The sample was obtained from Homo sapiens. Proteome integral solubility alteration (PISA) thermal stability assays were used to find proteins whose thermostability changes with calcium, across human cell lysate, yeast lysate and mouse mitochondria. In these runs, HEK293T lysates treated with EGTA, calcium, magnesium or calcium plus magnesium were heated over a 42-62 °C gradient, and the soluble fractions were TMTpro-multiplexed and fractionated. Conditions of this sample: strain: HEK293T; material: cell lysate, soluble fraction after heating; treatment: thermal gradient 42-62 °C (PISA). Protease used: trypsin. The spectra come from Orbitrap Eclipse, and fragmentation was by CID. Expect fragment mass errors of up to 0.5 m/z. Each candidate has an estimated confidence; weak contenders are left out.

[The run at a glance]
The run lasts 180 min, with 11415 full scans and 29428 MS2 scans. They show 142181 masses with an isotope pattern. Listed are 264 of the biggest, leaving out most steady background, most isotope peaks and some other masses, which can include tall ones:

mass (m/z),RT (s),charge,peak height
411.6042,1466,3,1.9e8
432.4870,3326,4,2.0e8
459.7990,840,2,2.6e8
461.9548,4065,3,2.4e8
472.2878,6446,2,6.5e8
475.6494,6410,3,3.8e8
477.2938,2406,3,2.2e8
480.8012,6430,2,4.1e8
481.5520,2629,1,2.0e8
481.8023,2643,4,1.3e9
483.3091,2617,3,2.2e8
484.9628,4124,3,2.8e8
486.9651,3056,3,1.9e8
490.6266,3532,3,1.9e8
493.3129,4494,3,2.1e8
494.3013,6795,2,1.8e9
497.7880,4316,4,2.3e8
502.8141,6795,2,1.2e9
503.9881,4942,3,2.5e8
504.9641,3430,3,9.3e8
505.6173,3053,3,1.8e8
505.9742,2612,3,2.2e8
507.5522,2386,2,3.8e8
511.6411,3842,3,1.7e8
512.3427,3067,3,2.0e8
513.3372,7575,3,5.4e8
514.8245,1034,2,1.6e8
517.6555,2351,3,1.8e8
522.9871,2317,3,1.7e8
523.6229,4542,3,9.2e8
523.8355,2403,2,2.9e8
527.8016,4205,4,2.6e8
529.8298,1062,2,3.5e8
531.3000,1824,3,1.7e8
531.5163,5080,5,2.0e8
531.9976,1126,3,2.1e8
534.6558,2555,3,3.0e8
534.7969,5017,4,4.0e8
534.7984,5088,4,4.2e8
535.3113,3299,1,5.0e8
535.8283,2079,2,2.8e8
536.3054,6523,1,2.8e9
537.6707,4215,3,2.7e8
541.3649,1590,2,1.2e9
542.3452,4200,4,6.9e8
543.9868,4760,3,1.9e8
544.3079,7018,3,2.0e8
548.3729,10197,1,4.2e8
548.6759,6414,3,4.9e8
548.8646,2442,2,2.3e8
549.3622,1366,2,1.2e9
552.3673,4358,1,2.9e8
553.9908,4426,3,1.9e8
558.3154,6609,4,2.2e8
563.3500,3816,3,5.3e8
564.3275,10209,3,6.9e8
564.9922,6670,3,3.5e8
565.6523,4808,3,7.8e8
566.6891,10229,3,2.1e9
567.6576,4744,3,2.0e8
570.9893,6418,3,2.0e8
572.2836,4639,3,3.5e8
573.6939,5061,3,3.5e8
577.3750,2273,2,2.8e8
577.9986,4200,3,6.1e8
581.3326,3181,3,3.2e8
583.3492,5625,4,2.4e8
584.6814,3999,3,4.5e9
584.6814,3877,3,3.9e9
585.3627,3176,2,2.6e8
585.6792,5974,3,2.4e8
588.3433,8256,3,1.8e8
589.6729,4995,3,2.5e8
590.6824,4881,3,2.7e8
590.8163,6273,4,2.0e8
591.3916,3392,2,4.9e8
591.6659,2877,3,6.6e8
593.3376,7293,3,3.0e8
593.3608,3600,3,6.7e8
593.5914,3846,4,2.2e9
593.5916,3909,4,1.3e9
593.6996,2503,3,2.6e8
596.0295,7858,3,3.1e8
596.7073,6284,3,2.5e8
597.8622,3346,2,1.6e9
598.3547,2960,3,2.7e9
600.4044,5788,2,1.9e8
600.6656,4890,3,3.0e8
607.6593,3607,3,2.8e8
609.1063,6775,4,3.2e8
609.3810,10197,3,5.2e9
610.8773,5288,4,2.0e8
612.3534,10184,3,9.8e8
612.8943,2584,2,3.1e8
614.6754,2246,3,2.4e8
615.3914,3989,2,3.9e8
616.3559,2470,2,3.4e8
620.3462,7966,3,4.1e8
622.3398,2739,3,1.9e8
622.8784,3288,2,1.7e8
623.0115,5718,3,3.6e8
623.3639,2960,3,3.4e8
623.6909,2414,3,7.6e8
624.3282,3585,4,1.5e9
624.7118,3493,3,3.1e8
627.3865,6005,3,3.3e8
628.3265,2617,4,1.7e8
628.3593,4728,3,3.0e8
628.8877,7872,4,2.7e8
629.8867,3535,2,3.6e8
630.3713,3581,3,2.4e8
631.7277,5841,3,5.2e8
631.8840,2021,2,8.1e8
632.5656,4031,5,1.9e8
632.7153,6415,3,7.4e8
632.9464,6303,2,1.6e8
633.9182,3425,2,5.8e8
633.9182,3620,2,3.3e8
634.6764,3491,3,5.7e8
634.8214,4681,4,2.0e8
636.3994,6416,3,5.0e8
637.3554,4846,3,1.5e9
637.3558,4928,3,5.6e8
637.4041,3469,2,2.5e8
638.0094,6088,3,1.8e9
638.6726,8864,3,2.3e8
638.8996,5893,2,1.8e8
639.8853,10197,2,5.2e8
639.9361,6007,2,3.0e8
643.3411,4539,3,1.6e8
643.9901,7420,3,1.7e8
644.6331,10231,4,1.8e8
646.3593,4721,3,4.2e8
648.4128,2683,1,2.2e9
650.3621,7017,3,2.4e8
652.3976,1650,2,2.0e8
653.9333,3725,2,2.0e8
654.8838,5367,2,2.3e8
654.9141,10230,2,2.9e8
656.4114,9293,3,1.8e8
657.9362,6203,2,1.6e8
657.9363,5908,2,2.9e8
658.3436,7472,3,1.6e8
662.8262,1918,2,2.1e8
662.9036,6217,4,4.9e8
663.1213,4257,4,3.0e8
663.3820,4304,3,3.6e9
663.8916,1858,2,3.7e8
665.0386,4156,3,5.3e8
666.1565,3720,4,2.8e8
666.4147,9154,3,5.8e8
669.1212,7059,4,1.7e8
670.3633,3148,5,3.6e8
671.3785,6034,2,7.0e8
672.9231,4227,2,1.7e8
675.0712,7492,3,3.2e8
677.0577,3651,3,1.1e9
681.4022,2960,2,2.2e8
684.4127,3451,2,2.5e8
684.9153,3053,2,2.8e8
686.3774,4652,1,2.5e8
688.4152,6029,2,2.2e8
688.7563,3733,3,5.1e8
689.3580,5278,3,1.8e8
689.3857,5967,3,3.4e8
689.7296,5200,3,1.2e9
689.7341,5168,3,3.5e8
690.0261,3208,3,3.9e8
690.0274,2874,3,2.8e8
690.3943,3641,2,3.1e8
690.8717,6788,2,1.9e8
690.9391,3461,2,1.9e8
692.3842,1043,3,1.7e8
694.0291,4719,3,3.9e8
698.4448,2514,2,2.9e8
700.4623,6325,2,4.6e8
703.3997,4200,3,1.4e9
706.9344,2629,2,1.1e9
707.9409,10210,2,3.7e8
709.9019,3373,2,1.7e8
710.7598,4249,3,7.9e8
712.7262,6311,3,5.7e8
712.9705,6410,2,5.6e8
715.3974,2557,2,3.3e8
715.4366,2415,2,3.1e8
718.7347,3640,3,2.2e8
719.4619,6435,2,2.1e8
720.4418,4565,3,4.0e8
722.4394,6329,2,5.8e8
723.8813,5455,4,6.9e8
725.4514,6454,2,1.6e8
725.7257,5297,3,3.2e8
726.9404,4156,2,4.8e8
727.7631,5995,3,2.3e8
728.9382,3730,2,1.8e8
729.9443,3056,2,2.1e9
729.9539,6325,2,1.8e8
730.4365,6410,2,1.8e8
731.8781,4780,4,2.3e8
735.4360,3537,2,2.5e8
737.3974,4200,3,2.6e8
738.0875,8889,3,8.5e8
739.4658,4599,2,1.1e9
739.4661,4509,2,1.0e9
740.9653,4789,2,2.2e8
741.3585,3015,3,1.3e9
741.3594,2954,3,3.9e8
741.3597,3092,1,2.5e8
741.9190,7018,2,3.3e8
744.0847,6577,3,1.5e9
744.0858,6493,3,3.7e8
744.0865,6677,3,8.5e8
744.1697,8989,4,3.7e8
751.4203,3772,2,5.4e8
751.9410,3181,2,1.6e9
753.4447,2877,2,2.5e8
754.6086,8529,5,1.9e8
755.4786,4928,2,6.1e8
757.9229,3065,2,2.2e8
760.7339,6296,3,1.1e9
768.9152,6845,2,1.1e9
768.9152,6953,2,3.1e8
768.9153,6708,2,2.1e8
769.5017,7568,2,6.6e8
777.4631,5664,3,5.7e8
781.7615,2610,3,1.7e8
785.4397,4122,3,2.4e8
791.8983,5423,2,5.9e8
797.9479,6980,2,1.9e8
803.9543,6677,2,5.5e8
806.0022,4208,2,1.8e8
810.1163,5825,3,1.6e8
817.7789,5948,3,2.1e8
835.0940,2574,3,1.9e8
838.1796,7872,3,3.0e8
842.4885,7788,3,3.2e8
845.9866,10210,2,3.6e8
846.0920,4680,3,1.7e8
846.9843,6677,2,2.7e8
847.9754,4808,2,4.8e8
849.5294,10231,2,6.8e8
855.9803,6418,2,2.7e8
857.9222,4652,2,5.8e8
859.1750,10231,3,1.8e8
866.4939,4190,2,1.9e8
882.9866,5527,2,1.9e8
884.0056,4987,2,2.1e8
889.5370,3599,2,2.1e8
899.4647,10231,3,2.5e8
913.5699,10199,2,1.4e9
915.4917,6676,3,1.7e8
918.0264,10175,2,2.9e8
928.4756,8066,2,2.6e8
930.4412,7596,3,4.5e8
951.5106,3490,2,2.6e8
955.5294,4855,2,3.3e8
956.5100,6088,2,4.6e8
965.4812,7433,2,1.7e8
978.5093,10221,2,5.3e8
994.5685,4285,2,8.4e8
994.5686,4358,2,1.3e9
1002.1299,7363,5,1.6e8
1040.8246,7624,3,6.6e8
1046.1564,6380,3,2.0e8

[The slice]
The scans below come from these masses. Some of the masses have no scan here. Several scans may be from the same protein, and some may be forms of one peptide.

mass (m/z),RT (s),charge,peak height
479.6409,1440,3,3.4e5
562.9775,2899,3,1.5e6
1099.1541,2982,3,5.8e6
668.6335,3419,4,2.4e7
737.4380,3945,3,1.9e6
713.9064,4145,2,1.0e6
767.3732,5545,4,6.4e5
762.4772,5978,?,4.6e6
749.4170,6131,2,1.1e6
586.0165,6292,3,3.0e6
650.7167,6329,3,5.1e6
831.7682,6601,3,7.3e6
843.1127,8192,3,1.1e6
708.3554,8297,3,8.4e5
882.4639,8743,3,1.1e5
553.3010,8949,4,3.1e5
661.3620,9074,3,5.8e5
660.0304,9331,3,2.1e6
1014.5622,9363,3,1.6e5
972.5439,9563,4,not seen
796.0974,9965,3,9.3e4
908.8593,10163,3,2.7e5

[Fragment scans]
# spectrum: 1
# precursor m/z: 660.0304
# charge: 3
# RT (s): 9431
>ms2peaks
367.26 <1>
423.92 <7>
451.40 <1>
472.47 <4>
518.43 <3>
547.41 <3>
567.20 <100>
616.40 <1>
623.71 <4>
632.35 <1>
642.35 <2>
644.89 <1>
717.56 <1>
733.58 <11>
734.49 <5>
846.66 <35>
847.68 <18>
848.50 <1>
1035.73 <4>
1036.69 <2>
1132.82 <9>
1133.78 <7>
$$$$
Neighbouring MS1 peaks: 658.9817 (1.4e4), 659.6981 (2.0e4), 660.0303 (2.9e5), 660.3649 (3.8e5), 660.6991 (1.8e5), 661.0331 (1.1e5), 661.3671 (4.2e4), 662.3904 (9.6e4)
Matches:
1. [TMTpro]-EIWLPPPQFYEVR [highly likely]
Source protein: Acyl-coenzyme A diphosphatase NUDT19 (NUDT19, A8MXV4)
Annotation: 423.92 [b4++], 472.47 [b5++], 518.43 [y8++], 547.41 [b2], 567.20 [y9++], 623.71 [y10++], 733.58 [b3], 734.49 [b3 iso1], 846.66 [b4], 847.68 [b4 iso1], 1035.73 [y8], 1036.69 [y8 iso1], 1132.82 [y9], 1133.78 [y9 iso1]

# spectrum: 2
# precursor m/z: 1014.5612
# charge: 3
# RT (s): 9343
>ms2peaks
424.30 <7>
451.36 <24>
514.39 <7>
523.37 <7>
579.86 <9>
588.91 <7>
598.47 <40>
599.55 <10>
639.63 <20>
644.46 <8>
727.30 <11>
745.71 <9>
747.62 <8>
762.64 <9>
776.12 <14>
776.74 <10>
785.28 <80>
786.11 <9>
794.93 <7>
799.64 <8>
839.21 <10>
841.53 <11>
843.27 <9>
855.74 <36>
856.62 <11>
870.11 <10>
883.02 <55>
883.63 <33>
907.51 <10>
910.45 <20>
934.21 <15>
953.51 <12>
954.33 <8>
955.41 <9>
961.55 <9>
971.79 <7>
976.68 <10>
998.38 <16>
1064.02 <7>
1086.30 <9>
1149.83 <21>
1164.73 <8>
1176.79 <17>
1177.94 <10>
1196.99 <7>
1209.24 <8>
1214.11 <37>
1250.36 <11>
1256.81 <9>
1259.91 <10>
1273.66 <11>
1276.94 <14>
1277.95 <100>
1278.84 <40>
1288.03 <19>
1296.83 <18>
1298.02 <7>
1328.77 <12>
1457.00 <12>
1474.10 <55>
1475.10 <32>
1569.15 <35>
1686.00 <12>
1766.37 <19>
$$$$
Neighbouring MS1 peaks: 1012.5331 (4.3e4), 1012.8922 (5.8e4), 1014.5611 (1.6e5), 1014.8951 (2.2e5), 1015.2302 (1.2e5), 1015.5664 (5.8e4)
Matches:
1. [TMTpro]-AELQTESLTPVPNSGSSALGSLFK[TMTpro] [highly likely]
Source protein: Rab11 family-interacting protein 1 (RAB11FIP1, Q6WKZ4)
Annotation: 451.36 [y1], 598.47 [y2], 599.55 [y2 iso1], 776.12 [y13-H2O++], 785.28 [y13++], 843.27 [b13++], 855.74 [y5], 856.62 [y5 iso1], 883.02 [y15++], 976.68 [b6], 1064.02 [b7], 1176.79 [b8], 1177.94 [b8 iso1], 1196.99 [y9-NH3], 1214.11 [y9], 1259.91 [b9-H2O], 1277.95 [b9], 1278.84 [b9 iso1], 1457.00 [b11-NH3], 1474.10 [b11], 1475.10 [b11 iso1], 1569.15 [y13]

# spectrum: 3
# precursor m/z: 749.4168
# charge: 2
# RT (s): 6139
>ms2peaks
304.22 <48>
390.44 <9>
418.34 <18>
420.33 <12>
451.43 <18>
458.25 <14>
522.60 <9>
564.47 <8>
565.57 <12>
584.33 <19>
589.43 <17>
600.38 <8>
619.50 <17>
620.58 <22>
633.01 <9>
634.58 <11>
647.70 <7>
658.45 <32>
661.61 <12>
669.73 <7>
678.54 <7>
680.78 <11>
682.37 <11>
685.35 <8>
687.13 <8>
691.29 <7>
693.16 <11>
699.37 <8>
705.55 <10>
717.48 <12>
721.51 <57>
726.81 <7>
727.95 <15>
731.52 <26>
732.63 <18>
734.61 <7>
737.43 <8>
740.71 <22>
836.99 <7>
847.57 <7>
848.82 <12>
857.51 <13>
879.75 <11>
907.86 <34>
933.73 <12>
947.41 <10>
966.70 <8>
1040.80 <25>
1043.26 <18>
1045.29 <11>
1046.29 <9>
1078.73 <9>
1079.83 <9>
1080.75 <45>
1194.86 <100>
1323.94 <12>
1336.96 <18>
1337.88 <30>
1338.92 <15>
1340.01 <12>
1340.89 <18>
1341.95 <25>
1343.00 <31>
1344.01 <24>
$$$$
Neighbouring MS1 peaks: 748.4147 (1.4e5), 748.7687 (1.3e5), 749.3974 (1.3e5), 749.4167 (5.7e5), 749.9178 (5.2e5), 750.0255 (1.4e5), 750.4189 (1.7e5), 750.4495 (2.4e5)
Matches:
1. [TMTpro]-IFSNLSLDER [highly likely]
Source protein: F-box/LRR-repeat protein 17 (FBXL17, Q9UF56)
Annotation: 304.22 [y2], 390.44 [a1], 418.34 [b1], 565.57 [b2], 619.50 [y5], 634.58 [b3-H2O], 740.71 [prec-H2O++], 879.75 [b5], 933.73 [y8], 966.70 [b6], 1080.75 [y9], 1194.86 [b8], 1323.94 [b9]

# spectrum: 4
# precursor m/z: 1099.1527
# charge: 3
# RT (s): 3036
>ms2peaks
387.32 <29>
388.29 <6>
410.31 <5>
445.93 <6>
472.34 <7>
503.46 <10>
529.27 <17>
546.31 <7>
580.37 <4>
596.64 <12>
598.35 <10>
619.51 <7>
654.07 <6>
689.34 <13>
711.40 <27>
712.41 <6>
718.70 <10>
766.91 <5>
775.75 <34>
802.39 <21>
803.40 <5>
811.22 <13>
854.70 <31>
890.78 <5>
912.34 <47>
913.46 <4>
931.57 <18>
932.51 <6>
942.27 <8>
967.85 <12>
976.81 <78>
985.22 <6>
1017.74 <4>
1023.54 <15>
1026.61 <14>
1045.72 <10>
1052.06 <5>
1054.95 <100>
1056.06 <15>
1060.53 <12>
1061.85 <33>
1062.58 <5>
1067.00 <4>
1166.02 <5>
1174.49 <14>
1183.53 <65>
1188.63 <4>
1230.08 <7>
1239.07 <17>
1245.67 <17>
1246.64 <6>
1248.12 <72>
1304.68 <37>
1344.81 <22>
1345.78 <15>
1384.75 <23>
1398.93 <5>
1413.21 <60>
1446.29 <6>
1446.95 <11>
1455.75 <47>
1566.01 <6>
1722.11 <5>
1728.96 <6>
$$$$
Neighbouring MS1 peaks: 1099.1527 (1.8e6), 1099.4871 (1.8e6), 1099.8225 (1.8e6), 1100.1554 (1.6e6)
Matches:
1. [Acetyl]-ADDQGC[Carbamidomethyl]IEEQGVEDSANEDSVDAK[TMTpro]PDR [almost certain]
Source protein: Caspase-7 (CASP7, P55210)
Annotation: 387.32 [y3], 388.29 [y3 iso1], 410.31 [y4++], 445.93 [y5++], 472.34 [b4], 503.46 [y6++], 529.27 [b5], 596.64 [y8++], 654.07 [y9++], 689.34 [b6], 718.70 [y10++], 775.75 [y11++], 802.39 [b7], 803.40 [b7 iso1], 811.22 [y12++], 854.70 [y13++], 890.78 [y5], 912.34 [y14++], 931.57 [b8], 932.51 [b8 iso1], 942.27 [y23+++], 967.85 [y15-H2O++], 976.81 [y15++], 985.22 [y24+++], 1023.54 [y25+++], 1045.72 [y17-H2O++], 1054.95 [y17++], 1060.53 [b9], 1061.85 [y26+++], 1183.53 [y19++], 1188.63 [b10], 1230.08 [b23-H2O++], 1239.07 [b23++ or y20-H2O++], 1245.67 [b11], 1246.64 [b11 iso1], 1344.81 [b12], 1345.78 [b12 iso1], 1446.29 [b24-H2O++]

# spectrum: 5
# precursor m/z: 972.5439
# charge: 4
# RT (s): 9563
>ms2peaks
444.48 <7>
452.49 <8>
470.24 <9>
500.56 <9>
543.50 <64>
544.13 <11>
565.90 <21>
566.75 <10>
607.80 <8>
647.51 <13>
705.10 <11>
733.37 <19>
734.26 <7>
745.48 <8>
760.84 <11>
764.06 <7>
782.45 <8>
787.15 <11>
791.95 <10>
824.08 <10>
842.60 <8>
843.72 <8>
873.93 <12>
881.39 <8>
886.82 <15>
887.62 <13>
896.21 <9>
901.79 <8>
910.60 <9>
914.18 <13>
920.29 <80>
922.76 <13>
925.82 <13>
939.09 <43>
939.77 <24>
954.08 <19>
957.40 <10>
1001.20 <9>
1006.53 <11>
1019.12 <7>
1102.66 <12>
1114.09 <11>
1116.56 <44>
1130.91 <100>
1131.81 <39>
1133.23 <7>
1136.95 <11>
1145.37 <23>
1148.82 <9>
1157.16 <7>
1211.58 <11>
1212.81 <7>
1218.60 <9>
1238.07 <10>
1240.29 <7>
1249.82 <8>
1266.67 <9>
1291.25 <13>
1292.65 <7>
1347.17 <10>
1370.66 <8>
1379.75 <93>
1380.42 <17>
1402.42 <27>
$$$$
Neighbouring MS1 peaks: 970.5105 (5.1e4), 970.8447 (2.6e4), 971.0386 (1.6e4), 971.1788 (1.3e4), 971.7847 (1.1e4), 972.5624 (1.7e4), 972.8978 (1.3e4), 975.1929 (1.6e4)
Matches:
1. [TMTpro]-LTAGLGSLIPEGDAGPDAAGPDAAGPLLPGRPQVK[TMTpro] [highly likely]
Source protein: Carboxypeptidase D (CPD, O75976)
Annotation: 543.50 [y7++], 647.51 [b4], 705.10 [y10++], 910.60 [y15++], 920.29 [y26+++], 939.09 [y16++], 1006.53 [b19++], 1116.56 [y20++], 1130.91 [b9], 1131.81 [b9 iso1], 1211.58 [b24++], 1238.07 [y23++], 1240.29 [b25++], 1266.67 [y24++]

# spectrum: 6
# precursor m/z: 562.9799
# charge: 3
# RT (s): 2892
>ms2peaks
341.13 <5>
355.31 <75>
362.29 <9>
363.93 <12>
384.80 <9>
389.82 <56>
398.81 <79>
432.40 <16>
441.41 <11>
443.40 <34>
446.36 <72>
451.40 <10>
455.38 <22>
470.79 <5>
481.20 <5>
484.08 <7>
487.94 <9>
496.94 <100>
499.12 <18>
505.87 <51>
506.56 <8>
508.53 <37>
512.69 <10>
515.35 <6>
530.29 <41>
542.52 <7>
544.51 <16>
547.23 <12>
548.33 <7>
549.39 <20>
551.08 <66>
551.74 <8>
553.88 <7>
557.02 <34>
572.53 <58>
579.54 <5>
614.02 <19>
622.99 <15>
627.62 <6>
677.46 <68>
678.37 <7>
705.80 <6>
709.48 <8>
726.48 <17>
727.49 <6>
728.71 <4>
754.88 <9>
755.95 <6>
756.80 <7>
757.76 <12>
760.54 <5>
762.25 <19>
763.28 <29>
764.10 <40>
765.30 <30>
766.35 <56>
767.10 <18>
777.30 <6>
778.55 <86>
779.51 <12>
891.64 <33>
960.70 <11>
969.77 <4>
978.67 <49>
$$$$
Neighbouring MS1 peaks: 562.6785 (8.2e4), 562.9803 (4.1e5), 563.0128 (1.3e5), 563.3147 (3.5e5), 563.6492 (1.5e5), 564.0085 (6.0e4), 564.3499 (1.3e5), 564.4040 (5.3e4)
Matches:
1. [TMTpro]-GPIHSLTFSPNGR [almost certain]
Source protein: Transcription initiation factor TFIID subunit 5 (TAF5, Q15542)
Annotation: 355.31 [b4++], 362.29 [b1], 389.82 [y7++], 398.81 [b5++], 441.41 [b2-H2O], 443.40 [y4], 446.36 [y8++], 455.38 [b6++], 505.87 [b7++], 530.29 [y5], 544.51 [a3], 549.39 [y10-H2O++], 557.02 [prec-H2O+++], 572.53 [b3], 579.54 [b8++], 614.02 [b9-H2O++], 622.99 [b9++], 677.46 [y6], 678.37 [y6 iso1], 709.48 [b4], 760.54 [y7-H2O], 778.55 [y7], 779.51 [y7 iso1], 891.64 [y8], 978.67 [y9]

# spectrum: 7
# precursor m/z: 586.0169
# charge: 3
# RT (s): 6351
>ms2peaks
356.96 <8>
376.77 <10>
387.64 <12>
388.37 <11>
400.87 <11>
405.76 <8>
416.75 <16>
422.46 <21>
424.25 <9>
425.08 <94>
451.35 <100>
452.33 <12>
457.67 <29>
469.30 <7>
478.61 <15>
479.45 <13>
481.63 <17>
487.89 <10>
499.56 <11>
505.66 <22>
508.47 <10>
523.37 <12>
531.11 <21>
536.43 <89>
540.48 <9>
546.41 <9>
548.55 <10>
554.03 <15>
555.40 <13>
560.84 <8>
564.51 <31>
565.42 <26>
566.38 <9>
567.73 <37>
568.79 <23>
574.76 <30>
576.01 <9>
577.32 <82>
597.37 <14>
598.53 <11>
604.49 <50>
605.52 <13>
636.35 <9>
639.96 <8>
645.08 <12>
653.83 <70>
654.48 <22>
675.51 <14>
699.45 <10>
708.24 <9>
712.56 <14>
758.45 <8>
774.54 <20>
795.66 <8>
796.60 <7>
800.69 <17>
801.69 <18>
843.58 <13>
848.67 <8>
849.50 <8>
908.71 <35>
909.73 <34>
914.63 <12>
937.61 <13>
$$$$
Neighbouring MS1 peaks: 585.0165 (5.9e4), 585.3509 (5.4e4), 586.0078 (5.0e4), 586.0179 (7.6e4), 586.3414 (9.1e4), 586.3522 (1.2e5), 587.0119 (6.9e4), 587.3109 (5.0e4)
Matches: unassigned

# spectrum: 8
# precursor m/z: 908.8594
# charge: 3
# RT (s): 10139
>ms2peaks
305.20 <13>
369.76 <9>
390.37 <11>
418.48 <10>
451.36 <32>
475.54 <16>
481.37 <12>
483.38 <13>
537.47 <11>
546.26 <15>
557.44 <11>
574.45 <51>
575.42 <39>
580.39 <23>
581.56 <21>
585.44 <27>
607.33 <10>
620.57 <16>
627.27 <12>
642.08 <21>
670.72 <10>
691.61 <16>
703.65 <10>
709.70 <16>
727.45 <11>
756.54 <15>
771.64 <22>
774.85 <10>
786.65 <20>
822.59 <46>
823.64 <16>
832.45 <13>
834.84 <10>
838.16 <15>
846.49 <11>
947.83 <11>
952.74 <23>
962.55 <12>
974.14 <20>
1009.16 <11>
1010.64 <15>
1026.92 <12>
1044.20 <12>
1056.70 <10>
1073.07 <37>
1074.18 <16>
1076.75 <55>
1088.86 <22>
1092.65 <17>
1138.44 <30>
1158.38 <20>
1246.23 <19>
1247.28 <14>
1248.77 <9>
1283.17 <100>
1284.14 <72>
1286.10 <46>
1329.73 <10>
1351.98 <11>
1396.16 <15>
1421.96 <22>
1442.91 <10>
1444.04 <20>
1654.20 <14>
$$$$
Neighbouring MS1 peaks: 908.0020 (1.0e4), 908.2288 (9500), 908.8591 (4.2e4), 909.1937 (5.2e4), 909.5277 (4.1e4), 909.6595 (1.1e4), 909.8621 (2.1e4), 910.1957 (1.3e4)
Matches:
1. [TMTpro]-IGVPQEQLC[Carbamidomethyl]LPLHILEEK[TMTpro] [almost certain]
Source protein: DISP complex protein LRCH3 (LRCH3, Q96II8)
Annotation: 390.37 [a1], 418.48 [b1], 451.36 [y1], 475.54 [b2], 557.44 [y11+++ or b3-NH3], 574.45 [b3], 580.39 [y2], 642.08 [y8++], 709.70 [y3], 771.64 [a5], 822.59 [y4], 823.64 [y4 iso1], 1056.70 [b7], 1073.07 [b16++], 1283.17 [y8], 1284.14 [y8 iso1], 1329.73 [b9], 1442.91 [b10]

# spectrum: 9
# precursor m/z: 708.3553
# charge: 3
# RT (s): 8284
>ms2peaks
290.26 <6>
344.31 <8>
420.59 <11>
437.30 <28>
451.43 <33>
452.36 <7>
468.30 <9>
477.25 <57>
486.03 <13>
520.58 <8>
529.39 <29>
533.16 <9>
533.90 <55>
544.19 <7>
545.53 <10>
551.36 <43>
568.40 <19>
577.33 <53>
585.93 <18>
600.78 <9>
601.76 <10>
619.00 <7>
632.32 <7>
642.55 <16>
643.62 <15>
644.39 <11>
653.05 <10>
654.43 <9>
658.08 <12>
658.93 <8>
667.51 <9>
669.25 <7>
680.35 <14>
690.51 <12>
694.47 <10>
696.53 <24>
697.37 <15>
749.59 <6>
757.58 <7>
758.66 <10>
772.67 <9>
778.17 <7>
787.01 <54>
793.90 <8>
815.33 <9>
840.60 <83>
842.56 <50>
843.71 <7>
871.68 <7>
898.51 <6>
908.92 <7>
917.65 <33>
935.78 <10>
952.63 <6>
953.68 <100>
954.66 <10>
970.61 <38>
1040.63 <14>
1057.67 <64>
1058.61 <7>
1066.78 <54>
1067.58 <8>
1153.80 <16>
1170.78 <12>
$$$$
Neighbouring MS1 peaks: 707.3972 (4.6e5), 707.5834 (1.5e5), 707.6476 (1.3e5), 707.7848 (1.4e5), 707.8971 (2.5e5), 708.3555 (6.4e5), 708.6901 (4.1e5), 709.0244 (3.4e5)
Matches:
1. [TMTpro]-YWGEIISQQYNFDR [almost certain]
Source protein: Insulin-degrading enzyme (IDE, P14735)
Annotation: 290.26 [y2], 437.30 [y3], 468.30 [b1], 486.03 [y7++], 520.58 [y8-H2O++], 529.39 [y8++], 551.36 [y4], 577.33 [b7++], 585.93 [y9++], 642.55 [y10++], 654.43 [b2], 696.53 [b9-H2O++ or y5-H2O], 778.17 [b10-H2O++], 787.01 [b10++], 840.60 [b4], 842.56 [y6], 843.71 [y6 iso1], 917.65 [b12++], 952.63 [y7-H2O], 953.68 [b5], 954.66 [b5 iso1], 970.61 [y7], 1040.63 [y8-NH3], 1057.67 [y8], 1058.61 [y8 iso1], 1066.78 [b6], 1067.58 [b6 iso1], 1153.80 [b7], 1170.78 [y9]

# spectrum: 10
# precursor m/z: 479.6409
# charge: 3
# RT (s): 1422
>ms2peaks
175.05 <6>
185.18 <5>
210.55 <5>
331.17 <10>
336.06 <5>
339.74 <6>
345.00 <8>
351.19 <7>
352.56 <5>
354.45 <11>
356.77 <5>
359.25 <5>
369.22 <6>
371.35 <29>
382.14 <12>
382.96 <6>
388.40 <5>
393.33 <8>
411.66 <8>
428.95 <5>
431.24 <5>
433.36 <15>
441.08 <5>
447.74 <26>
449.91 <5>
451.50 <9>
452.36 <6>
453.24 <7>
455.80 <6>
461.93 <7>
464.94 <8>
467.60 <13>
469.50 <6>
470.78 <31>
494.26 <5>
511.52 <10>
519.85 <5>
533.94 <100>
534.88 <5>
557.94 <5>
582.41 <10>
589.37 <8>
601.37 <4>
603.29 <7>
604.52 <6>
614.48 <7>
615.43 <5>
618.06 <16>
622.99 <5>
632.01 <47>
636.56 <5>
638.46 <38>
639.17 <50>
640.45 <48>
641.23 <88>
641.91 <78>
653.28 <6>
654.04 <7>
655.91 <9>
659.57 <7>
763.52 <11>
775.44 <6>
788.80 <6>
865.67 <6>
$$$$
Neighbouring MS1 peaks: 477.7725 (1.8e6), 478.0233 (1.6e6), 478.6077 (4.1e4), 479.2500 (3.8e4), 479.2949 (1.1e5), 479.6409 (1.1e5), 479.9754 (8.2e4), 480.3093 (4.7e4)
Matches:
1. [TMTpro]-K[TMTpro]LSEPVR [highly likely]
Source protein: Glutathione S-transferase C-terminal domain-containing protein (GSTCD, Q8NEC7)
Annotation: 175.05 [y1], 371.35 [y3], 533.94 [b4++], 582.41 [b5++], 632.01 [b6++]

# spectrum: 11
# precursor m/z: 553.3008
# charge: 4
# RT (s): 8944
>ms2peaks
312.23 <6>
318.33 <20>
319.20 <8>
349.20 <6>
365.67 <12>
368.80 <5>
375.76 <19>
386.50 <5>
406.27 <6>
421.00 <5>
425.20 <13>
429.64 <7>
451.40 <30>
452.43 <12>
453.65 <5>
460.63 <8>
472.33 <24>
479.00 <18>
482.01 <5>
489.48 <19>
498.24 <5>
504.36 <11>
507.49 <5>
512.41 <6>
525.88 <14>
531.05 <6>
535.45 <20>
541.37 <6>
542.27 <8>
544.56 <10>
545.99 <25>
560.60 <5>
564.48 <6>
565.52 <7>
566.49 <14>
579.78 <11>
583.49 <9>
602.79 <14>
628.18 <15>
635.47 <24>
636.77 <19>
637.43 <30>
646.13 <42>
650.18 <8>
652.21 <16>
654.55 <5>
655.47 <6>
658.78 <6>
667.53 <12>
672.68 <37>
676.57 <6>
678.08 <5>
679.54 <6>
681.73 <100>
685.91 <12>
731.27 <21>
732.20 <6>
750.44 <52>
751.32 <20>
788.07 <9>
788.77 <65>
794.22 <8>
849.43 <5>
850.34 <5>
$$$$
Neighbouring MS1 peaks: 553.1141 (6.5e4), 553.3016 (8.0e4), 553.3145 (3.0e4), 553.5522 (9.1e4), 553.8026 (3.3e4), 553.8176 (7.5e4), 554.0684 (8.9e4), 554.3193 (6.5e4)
Matches:
1. [TMTpro]-RLFQQILSAVDYC[Carbamidomethyl]HR [almost certain]
Source protein: 5'-AMP-activated protein kinase catalytic subunit alpha-2 (PRKAA2, P54646)
Annotation: 312.23 [y2], 318.33 [y4++], 472.33 [y3], 489.48 [b5++], 504.36 [y8++], 545.99 [b6++], 602.79 [b7++], 635.47 [y4], 646.13 [b8++], 672.68 [b9-H2O++ or y11-H2O++], 681.73 [b9++ or y11++], 731.27 [b10++], 750.44 [y5], 751.32 [y5 iso1], 788.77 [b11++], 849.43 [y6]

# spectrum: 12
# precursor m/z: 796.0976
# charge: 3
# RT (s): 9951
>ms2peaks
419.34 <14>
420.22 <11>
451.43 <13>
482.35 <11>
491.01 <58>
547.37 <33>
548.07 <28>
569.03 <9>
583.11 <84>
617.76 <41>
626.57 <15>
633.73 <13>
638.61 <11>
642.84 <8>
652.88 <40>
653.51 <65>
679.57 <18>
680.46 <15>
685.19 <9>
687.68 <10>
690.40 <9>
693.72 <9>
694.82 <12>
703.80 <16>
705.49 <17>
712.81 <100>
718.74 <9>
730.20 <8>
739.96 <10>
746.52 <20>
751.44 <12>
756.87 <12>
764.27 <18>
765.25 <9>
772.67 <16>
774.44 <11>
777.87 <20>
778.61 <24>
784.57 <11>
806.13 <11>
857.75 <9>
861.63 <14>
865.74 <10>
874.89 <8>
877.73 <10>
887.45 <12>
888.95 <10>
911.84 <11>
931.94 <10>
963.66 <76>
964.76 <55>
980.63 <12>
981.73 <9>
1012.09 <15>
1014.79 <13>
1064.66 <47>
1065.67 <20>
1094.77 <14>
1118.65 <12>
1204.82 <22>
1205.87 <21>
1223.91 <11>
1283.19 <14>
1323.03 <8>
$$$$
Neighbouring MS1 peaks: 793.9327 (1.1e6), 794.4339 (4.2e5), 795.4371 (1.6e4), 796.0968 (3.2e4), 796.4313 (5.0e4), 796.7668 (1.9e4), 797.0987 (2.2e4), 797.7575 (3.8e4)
Matches:
1. [TMTpro]-FINPFGLASATPATSTSMIR [highly likely]
Source protein: Dihydropyrimidine dehydrogenase [NADP(+)] (DPYD, Q12882)
Annotation: 419.34 [y3], 491.01 [b6++], 547.37 [b2-H2O or b7++], 583.11 [b8++], 652.88 [b10-H2O++], 679.57 [b3], 712.81 [b11++], 806.13 [y16++], 911.84 [y18++], 963.66 [y9], 964.76 [y9 iso1], 980.63 [b6], 981.73 [b6 iso1], 1064.66 [y10], 1065.67 [y10 iso1], 1323.03 [b10]

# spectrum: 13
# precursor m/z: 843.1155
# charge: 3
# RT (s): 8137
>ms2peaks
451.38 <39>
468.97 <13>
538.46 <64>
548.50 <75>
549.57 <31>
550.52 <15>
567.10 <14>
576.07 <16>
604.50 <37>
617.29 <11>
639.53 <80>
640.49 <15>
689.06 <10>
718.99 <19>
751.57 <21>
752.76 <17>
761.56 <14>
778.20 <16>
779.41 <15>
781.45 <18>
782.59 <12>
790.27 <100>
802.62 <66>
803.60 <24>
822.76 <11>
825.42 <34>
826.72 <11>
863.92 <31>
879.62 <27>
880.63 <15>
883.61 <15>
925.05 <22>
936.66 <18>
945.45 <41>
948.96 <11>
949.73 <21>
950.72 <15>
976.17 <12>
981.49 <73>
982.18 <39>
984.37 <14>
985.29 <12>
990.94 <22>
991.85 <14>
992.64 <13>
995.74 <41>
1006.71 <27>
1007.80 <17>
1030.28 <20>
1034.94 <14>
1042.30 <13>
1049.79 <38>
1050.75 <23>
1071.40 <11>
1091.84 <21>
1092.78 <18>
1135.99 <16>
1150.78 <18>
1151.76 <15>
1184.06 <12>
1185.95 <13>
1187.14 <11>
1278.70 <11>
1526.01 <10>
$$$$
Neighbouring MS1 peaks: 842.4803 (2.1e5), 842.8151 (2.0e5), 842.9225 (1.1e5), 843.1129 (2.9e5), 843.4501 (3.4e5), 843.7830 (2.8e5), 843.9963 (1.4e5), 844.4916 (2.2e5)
Matches:
1. [TMTpro]-DAIFQGLTQDQGFYTSK[TMTpro] [almost certain]
Source protein: Dihydropyrimidine dehydrogenase [NADP(+)] (DPYD, Q12882)
Annotation: 451.38 [y1], 538.46 [y2], 567.10 [b8-H2O++], 576.07 [b8++], 604.50 [b3], 639.53 [y3], 640.49 [y3 iso1], 751.57 [b4], 761.56 [b11++], 790.27 [b12++], 802.62 [y4], 803.60 [y4 iso1], 825.42 [y12++], 863.92 [b13++], 879.62 [b5], 880.63 [b5 iso1], 936.66 [b6], 945.45 [b14++], 949.73 [y5], 950.72 [y5 iso1], 995.74 [b15++], 1006.71 [y6], 1007.80 [y6 iso1], 1030.28 [b16-H2O++], 1049.79 [b7], 1050.75 [b7 iso1], 1150.78 [b8], 1151.76 [b8 iso1], 1278.70 [b9]

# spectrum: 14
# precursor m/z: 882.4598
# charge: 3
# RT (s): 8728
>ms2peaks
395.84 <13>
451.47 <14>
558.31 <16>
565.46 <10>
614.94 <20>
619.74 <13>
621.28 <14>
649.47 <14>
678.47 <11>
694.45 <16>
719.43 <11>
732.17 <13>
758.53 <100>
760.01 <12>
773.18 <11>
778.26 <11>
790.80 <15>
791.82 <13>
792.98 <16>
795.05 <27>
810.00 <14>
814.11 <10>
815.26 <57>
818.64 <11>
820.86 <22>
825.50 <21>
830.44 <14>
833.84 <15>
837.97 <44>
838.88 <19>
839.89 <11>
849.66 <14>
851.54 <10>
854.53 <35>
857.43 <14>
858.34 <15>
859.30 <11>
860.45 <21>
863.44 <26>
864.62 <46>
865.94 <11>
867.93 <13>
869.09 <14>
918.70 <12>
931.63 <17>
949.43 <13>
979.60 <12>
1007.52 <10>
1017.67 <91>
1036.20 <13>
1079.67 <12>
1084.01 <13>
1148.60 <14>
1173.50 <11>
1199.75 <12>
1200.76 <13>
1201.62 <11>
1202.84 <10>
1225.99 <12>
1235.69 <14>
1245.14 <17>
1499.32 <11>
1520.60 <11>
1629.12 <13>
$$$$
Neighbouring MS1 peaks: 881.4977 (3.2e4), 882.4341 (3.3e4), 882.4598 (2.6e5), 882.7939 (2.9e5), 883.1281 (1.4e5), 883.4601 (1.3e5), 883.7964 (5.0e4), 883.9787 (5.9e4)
Matches:
1. [TMTpro]-AIAQGIQELSAELPPEESESSR [highly likely]
Source protein: Rho GTPase-activating protein 27 (ARHGAP27, Q6ZUM4)
Annotation: 565.46 [y5], 694.45 [y6], 758.53 [b12++], 815.26 [b13++], 830.44 [y15++], 854.53 [b14-H2O++], 979.60 [y18++], 1017.67 [y9], 1629.12 [b13]

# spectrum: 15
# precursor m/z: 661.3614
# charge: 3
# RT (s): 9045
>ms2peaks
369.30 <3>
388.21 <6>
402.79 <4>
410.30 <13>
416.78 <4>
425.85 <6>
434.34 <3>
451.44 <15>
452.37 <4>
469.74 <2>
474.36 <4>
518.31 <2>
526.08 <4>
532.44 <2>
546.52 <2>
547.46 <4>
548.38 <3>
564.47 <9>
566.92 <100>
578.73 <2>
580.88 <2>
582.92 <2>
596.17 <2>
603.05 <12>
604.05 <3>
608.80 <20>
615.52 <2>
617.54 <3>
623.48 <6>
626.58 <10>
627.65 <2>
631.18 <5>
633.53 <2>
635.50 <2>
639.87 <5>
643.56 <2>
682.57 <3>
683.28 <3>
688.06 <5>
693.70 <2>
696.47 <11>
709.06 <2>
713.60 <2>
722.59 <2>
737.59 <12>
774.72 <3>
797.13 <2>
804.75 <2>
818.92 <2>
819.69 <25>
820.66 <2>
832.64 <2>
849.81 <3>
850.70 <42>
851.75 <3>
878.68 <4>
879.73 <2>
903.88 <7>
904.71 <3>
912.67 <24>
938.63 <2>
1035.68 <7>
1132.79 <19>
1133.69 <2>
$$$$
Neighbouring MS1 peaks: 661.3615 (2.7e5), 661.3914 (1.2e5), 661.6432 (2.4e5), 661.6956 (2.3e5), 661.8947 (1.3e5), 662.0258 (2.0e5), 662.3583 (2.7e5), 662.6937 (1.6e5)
Against scan 1, this peptide measures about 3.99 Da heavier. The peaks in common include scan 1's b2, y8, y8++, y9, y9++ and y10++. Shifted by that mass: scan 1's b3 to 737.59, b4 to 850.70.
Matches:
1. [TMTpro]-EIW[Trp->Kynurenin]LPPPQFYEVR [highly likely]
Source protein: Acyl-coenzyme A diphosphatase NUDT19 (NUDT19, A8MXV4)
Annotation: 434.34 [b1], 518.31 [y8++], 547.46 [b2], 566.92 [y9++], 623.48 [y10++], 626.58 [b8-H2O++], 635.50 [b8++], 696.47 [y5-NH3], 713.60 [y5], 737.59 [b3], 832.64 [b4-H2O], 850.70 [b4], 851.75 [b4 iso1], 938.63 [y7], 1035.68 [y8], 1132.79 [y9], 1133.69 [y9 iso1]

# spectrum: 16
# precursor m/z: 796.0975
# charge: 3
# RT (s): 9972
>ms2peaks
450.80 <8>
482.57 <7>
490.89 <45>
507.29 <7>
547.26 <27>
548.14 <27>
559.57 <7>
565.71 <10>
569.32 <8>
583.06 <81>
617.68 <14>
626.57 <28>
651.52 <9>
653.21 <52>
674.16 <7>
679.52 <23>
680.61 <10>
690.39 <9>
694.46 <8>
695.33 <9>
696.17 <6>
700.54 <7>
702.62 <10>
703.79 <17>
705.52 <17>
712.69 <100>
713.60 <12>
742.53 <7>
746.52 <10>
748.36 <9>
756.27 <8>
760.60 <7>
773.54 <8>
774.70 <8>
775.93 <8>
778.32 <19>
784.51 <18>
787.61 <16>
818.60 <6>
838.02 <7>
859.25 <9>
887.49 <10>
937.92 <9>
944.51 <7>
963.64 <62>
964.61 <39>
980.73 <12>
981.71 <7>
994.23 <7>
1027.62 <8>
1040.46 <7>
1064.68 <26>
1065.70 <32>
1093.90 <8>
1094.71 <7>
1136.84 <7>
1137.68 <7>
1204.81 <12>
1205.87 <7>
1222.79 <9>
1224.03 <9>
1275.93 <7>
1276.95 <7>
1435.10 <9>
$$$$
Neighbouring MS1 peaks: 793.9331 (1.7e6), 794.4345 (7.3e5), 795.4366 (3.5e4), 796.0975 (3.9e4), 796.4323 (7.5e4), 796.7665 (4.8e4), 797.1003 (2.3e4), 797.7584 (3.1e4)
Same precursor as scan 12 and at about the same time. The peaks in common include that scan's b3, b6, b6++, b8++, b11++, y9 and y10.
Matches:
1. [TMTpro]-FINPFGLASATPATSTSMIR [highly likely]
Source protein: Dihydropyrimidine dehydrogenase [NADP(+)] (DPYD, Q12882)
Annotation: 482.57 [y9++], 490.89 [b6++], 559.57 [y11-H2O++], 583.06 [b8++], 626.57 [b9++], 651.52 [a3], 653.21 [b10-H2O++], 679.52 [b3], 680.61 [b3 iso1], 694.46 [y6], 703.79 [b11-H2O++ or y14++], 712.69 [b11++], 787.61 [b13-H2O++], 838.02 [b14-H2O++], 963.64 [y9], 964.61 [y9 iso1], 980.73 [b6], 981.71 [b6 iso1], 1064.68 [y10], 1093.90 [b7], 1094.71 [b7 iso1], 1136.84 [a8], 1222.79 [y12]

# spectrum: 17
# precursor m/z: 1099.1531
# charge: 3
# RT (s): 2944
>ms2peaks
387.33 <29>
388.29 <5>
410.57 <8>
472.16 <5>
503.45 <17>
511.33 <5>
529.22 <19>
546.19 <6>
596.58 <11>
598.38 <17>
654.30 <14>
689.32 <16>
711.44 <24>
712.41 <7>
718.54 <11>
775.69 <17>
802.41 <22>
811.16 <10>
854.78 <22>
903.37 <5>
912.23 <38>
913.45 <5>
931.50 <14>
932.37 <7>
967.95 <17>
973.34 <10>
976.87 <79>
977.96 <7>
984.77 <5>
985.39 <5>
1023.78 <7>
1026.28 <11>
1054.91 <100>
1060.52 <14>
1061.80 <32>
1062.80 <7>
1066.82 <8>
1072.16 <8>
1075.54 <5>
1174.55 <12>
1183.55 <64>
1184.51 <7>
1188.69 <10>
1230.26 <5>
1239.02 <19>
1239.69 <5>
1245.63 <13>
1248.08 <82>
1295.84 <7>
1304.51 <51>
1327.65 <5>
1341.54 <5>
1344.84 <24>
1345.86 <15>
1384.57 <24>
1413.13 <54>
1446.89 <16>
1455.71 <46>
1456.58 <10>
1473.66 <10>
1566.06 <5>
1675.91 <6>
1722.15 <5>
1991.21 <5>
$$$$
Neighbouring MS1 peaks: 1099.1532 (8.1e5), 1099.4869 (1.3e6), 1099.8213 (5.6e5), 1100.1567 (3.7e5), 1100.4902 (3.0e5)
The same precursor as scan 4, but 2 min earlier. The peaks in common include that scan's y11++, y12++, y13++, y14++, y15++, y17++, y19++ and y26+++.
Matches:
1. [Acetyl]-ADDQGC[Carbamidomethyl]IEEQGVEDSANEDSVDAK[TMTpro]PDR [almost certain]
Source protein: Caspase-7 (CASP7, P55210)
Annotation: 387.33 [y3], 388.29 [y3 iso1], 410.57 [y4++], 472.16 [b4], 503.45 [y6++], 511.33 [b5-H2O], 529.22 [b5], 596.58 [y8++], 654.30 [y9++], 689.32 [b6], 718.54 [y10++], 775.69 [y11++], 802.41 [b7], 811.16 [y12++], 854.78 [y13++], 912.23 [y14++], 976.87 [y15++], 1026.28 [y16++], 1054.91 [y17++], 1060.52 [b9], 1061.80 [y26+++], 1183.55 [y19++], 1188.69 [b10], 1230.26 [b23-H2O++], 1239.02 [b23++ or y20-H2O++], 1245.63 [b11], 1248.08 [y20++], 1304.51 [y21++], 1327.65 [b12-NH3], 1384.57 [y22++], 1413.13 [y23++], 1473.66 [b13], 1675.91 [b15]

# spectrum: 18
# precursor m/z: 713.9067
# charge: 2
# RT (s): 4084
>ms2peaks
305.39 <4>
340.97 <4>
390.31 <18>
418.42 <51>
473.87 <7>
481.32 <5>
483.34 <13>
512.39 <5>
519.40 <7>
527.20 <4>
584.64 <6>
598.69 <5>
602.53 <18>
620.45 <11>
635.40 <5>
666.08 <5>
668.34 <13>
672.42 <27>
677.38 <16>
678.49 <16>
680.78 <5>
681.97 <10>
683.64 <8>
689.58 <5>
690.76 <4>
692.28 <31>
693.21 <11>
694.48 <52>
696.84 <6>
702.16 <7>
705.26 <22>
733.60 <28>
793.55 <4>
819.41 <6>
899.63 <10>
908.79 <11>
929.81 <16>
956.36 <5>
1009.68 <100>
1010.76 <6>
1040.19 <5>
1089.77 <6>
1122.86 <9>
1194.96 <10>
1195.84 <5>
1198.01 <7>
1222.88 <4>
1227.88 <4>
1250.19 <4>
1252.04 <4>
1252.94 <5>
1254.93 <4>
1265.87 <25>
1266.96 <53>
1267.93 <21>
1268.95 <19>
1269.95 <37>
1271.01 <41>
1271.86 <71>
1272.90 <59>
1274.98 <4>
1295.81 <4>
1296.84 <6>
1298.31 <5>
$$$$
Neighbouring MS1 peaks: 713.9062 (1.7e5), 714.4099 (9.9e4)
Matches:
1. [TMTpro]-ITTIPVC[Carbamidomethyl]YR [almost certain]
Source protein: DISP complex protein LRCH3 (LRCH3, Q96II8)
Annotation: 390.31 [a1], 418.42 [b1], 481.32 [y3-NH3], 519.40 [b2], 602.53 [b3-H2O], 620.45 [b3], 677.38 [y5-NH3], 694.48 [y5], 705.26 [prec-H2O++], 733.60 [b4], 908.79 [y7], 929.81 [b6], 1009.68 [y8], 1010.76 [y8 iso1], 1089.77 [b7], 1252.94 [b8]

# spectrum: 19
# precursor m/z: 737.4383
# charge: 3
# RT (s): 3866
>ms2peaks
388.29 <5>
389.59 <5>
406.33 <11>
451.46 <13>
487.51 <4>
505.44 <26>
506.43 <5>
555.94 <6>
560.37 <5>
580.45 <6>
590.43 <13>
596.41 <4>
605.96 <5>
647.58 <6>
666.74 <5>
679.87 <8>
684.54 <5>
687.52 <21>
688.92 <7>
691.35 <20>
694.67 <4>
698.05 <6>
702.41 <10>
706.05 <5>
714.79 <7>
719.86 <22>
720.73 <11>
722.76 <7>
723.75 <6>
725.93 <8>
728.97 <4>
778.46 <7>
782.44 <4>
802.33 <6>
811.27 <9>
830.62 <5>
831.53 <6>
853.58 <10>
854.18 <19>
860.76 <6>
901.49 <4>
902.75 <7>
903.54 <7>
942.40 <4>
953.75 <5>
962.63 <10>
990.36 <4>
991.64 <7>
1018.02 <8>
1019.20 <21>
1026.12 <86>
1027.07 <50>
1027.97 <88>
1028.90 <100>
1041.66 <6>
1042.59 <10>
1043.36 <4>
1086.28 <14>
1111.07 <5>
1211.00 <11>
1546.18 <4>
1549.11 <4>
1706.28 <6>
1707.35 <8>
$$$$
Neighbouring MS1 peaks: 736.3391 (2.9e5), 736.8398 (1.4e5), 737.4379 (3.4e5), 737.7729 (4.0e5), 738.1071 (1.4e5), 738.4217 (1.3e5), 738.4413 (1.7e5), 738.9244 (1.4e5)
Matches:
1. [TMTpro]-TVPVEAVTSK[TMTpro]TSNIR [highly likely]
Source protein: Src substrate cortactin (CTTN, Q14247)
Annotation: 406.33 [b1], 451.46 [b6++], 487.51 [b2-H2O], 505.44 [b2], 506.43 [b2 iso1], 590.43 [y5], 605.96 [y8++], 691.35 [y10++], 811.27 [b10++], 830.62 [b5], 853.58 [y13++], 901.49 [b6], 1211.00 [y8]

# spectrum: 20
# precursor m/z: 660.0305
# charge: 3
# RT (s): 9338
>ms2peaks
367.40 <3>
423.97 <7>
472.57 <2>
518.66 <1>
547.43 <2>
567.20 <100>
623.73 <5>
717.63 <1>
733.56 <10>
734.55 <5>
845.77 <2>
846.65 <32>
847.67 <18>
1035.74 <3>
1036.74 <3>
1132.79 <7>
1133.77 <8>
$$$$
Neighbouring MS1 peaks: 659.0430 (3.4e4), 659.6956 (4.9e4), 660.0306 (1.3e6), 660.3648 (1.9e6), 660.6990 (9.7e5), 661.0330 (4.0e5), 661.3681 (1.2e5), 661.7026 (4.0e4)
The same precursor as scan 1, but 2 min earlier. Recurring here: that scan's b2, b3, b4, b4++, y8, y9, y9++ and y10++.
Matches:
1. [TMTpro]-EIWLPPPQFYEVR [highly likely]
Source protein: Acyl-coenzyme A diphosphatase NUDT19 (NUDT19, A8MXV4)
Annotation: 367.40 [b3++], 423.97 [b4++], 547.43 [b2], 567.20 [y9++], 623.73 [y10++], 733.56 [b3], 734.55 [b3 iso1], 846.65 [b4], 847.67 [b4 iso1], 1035.74 [y8], 1036.74 [y8 iso1], 1132.79 [y9]

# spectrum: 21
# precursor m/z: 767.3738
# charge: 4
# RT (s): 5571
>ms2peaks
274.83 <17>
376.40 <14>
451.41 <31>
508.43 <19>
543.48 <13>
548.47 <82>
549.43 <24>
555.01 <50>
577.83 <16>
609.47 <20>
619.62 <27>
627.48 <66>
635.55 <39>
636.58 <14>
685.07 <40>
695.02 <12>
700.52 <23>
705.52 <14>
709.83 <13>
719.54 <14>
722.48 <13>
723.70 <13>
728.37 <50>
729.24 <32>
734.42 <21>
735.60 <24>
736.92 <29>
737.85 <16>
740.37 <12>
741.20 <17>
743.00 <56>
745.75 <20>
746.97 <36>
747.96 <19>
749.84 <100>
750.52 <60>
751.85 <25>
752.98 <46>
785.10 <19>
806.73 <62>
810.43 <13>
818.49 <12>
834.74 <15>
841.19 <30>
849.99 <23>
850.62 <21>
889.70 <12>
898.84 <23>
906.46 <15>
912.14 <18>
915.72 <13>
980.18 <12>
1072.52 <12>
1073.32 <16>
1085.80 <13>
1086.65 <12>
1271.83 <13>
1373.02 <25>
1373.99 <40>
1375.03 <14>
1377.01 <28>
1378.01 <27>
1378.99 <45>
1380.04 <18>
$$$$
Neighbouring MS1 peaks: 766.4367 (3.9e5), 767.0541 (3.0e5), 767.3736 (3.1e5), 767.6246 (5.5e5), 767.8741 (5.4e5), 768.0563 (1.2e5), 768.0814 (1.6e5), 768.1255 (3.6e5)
Matches:
1. [TMTpro]-AAEEC[Carbamidomethyl]GYSVQVISMEPESC[Carbamidomethyl]SPK[TMTpro] [almost certain]
Source protein: Glutathione S-transferase C-terminal domain-containing protein (GSTCD, Q8NEC7)
Annotation: 274.83 [y2++], 376.40 [b1], 451.41 [y1], 548.47 [y2], 549.43 [y2 iso1], 555.01 [y7++], 619.62 [y8++], 635.55 [y3], 636.58 [y3 iso1], 685.07 [y9++], 705.52 [b4], 728.37 [y10++], 741.20 [b11-H2O++], 749.84 [b11++], 785.10 [y11++], 806.73 [b12++], 834.74 [y12++], 841.19 [b13-H2O++], 849.99 [b13++], 889.70 [y13-H2O++], 898.84 [y13++], 906.46 [b14-H2O++], 915.72 [b14++], 980.18 [b15++], 1073.32 [y16++], 1271.83 [b9]

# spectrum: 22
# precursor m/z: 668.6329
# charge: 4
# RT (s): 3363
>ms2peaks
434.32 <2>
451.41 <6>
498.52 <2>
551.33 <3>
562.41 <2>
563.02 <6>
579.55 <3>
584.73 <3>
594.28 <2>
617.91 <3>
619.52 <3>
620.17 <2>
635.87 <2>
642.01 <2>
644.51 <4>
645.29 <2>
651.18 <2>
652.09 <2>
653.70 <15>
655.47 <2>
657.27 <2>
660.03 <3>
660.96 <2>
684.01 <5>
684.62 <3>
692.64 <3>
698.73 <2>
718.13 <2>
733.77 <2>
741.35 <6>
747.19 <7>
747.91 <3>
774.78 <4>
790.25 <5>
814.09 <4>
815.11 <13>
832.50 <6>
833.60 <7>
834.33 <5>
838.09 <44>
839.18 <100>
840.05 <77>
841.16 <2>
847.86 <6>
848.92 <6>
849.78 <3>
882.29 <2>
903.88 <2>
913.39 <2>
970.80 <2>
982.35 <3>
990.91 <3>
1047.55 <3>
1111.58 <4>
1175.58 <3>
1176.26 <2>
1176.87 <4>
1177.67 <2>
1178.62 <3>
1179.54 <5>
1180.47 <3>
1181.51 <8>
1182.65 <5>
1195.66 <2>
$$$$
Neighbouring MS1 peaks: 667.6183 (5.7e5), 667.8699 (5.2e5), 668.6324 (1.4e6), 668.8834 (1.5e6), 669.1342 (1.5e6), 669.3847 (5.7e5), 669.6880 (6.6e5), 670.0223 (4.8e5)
Matches:
1. [TMTpro]-EK[TMTpro]EELEQREAELQK[TMTpro] [almost certain]
Source protein: Eukaryotic translation initiation factor 3 subunit A (EIF3A, Q14152)
Annotation: 451.41 [y1], 653.70 [y8++], 747.91 [b7++], 839.18 [y11++]

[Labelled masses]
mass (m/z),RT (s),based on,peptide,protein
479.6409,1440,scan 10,[TMTpro]-K[TMTpro]LSEPVR,GSTCD
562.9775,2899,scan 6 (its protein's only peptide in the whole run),[TMTpro]-GPIHSLTFSPNGR,TAF5 (rests on one peptide)
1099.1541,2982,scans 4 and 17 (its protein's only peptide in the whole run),[Acetyl]-ADDQGC[Carbamidomethyl]IEEQGVEDSANEDSVDAK[TMTpro]PDR,CASP7 (rests on one peptide)
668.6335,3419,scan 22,[TMTpro]-EK[TMTpro]EELEQREAELQK[TMTpro],EIF3A
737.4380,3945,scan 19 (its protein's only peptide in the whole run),[TMTpro]-TVPVEAVTSK[TMTpro]TSNIR,CTTN (rests on one peptide)
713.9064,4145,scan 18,[TMTpro]-ITTIPVC[Carbamidomethyl]YR,LRCH3
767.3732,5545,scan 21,[TMTpro]-AAEEC[Carbamidomethyl]GYSVQVISMEPESC[Carbamidomethyl]SPK[TMTpro],GSTCD
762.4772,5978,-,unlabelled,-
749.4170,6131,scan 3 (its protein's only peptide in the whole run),[TMTpro]-IFSNLSLDER,FBXL17 (rests on one peptide)
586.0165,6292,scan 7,unlabelled,-
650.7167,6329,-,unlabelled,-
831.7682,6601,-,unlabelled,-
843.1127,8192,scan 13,[TMTpro]-DAIFQGLTQDQGFYTSK[TMTpro],DPYD
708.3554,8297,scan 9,[TMTpro]-YWGEIISQQYNFDR,IDE
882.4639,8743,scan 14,[TMTpro]-AIAQGIQELSAELPPEESESSR,ARHGAP27
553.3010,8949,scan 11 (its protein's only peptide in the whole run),[TMTpro]-RLFQQILSAVDYC[Carbamidomethyl]HR,PRKAA2 (rests on one peptide)
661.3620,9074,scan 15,[TMTpro]-EIW[Trp->Kynurenin]LPPPQFYEVR,NUDT19
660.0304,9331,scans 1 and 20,[TMTpro]-EIWLPPPQFYEVR,NUDT19
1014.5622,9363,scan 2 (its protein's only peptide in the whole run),[TMTpro]-AELQTESLTPVPNSGSSALGSLFK[TMTpro],RAB11FIP1 (rests on one peptide)
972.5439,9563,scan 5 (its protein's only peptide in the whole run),[TMTpro]-LTAGLGSLIPEGDAGPDAAGPDAAGPLLPGRPQVK[TMTpro],CPD (rests on one peptide)
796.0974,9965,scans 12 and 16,[TMTpro]-FINPFGLASATPATSTSMIR,DPYD
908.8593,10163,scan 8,[TMTpro]-IGVPQEQLC[Carbamidomethyl]LPLHILEEK[TMTpro],LRCH3

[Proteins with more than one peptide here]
- Scans 8 and 18: 2 peptides of DISP complex protein LRCH3 (LRCH3, Q96II8). These scans cover residues 230-238 and 732-749 of its 777 residues.
- Scans 10 and 21: 2 peptides of Glutathione S-transferase C-terminal domain-containing protein (GSTCD, Q8NEC7). These scans cover residues 182-188 and 603-624 of its 633 residues.
- Scans 12, 13 and 16: 2 peptides of Dihydropyrimidine dehydrogenase [NADP(+)] (DPYD, Q12882). These scans cover residues 291-307 and 542-561 of its 1025 residues.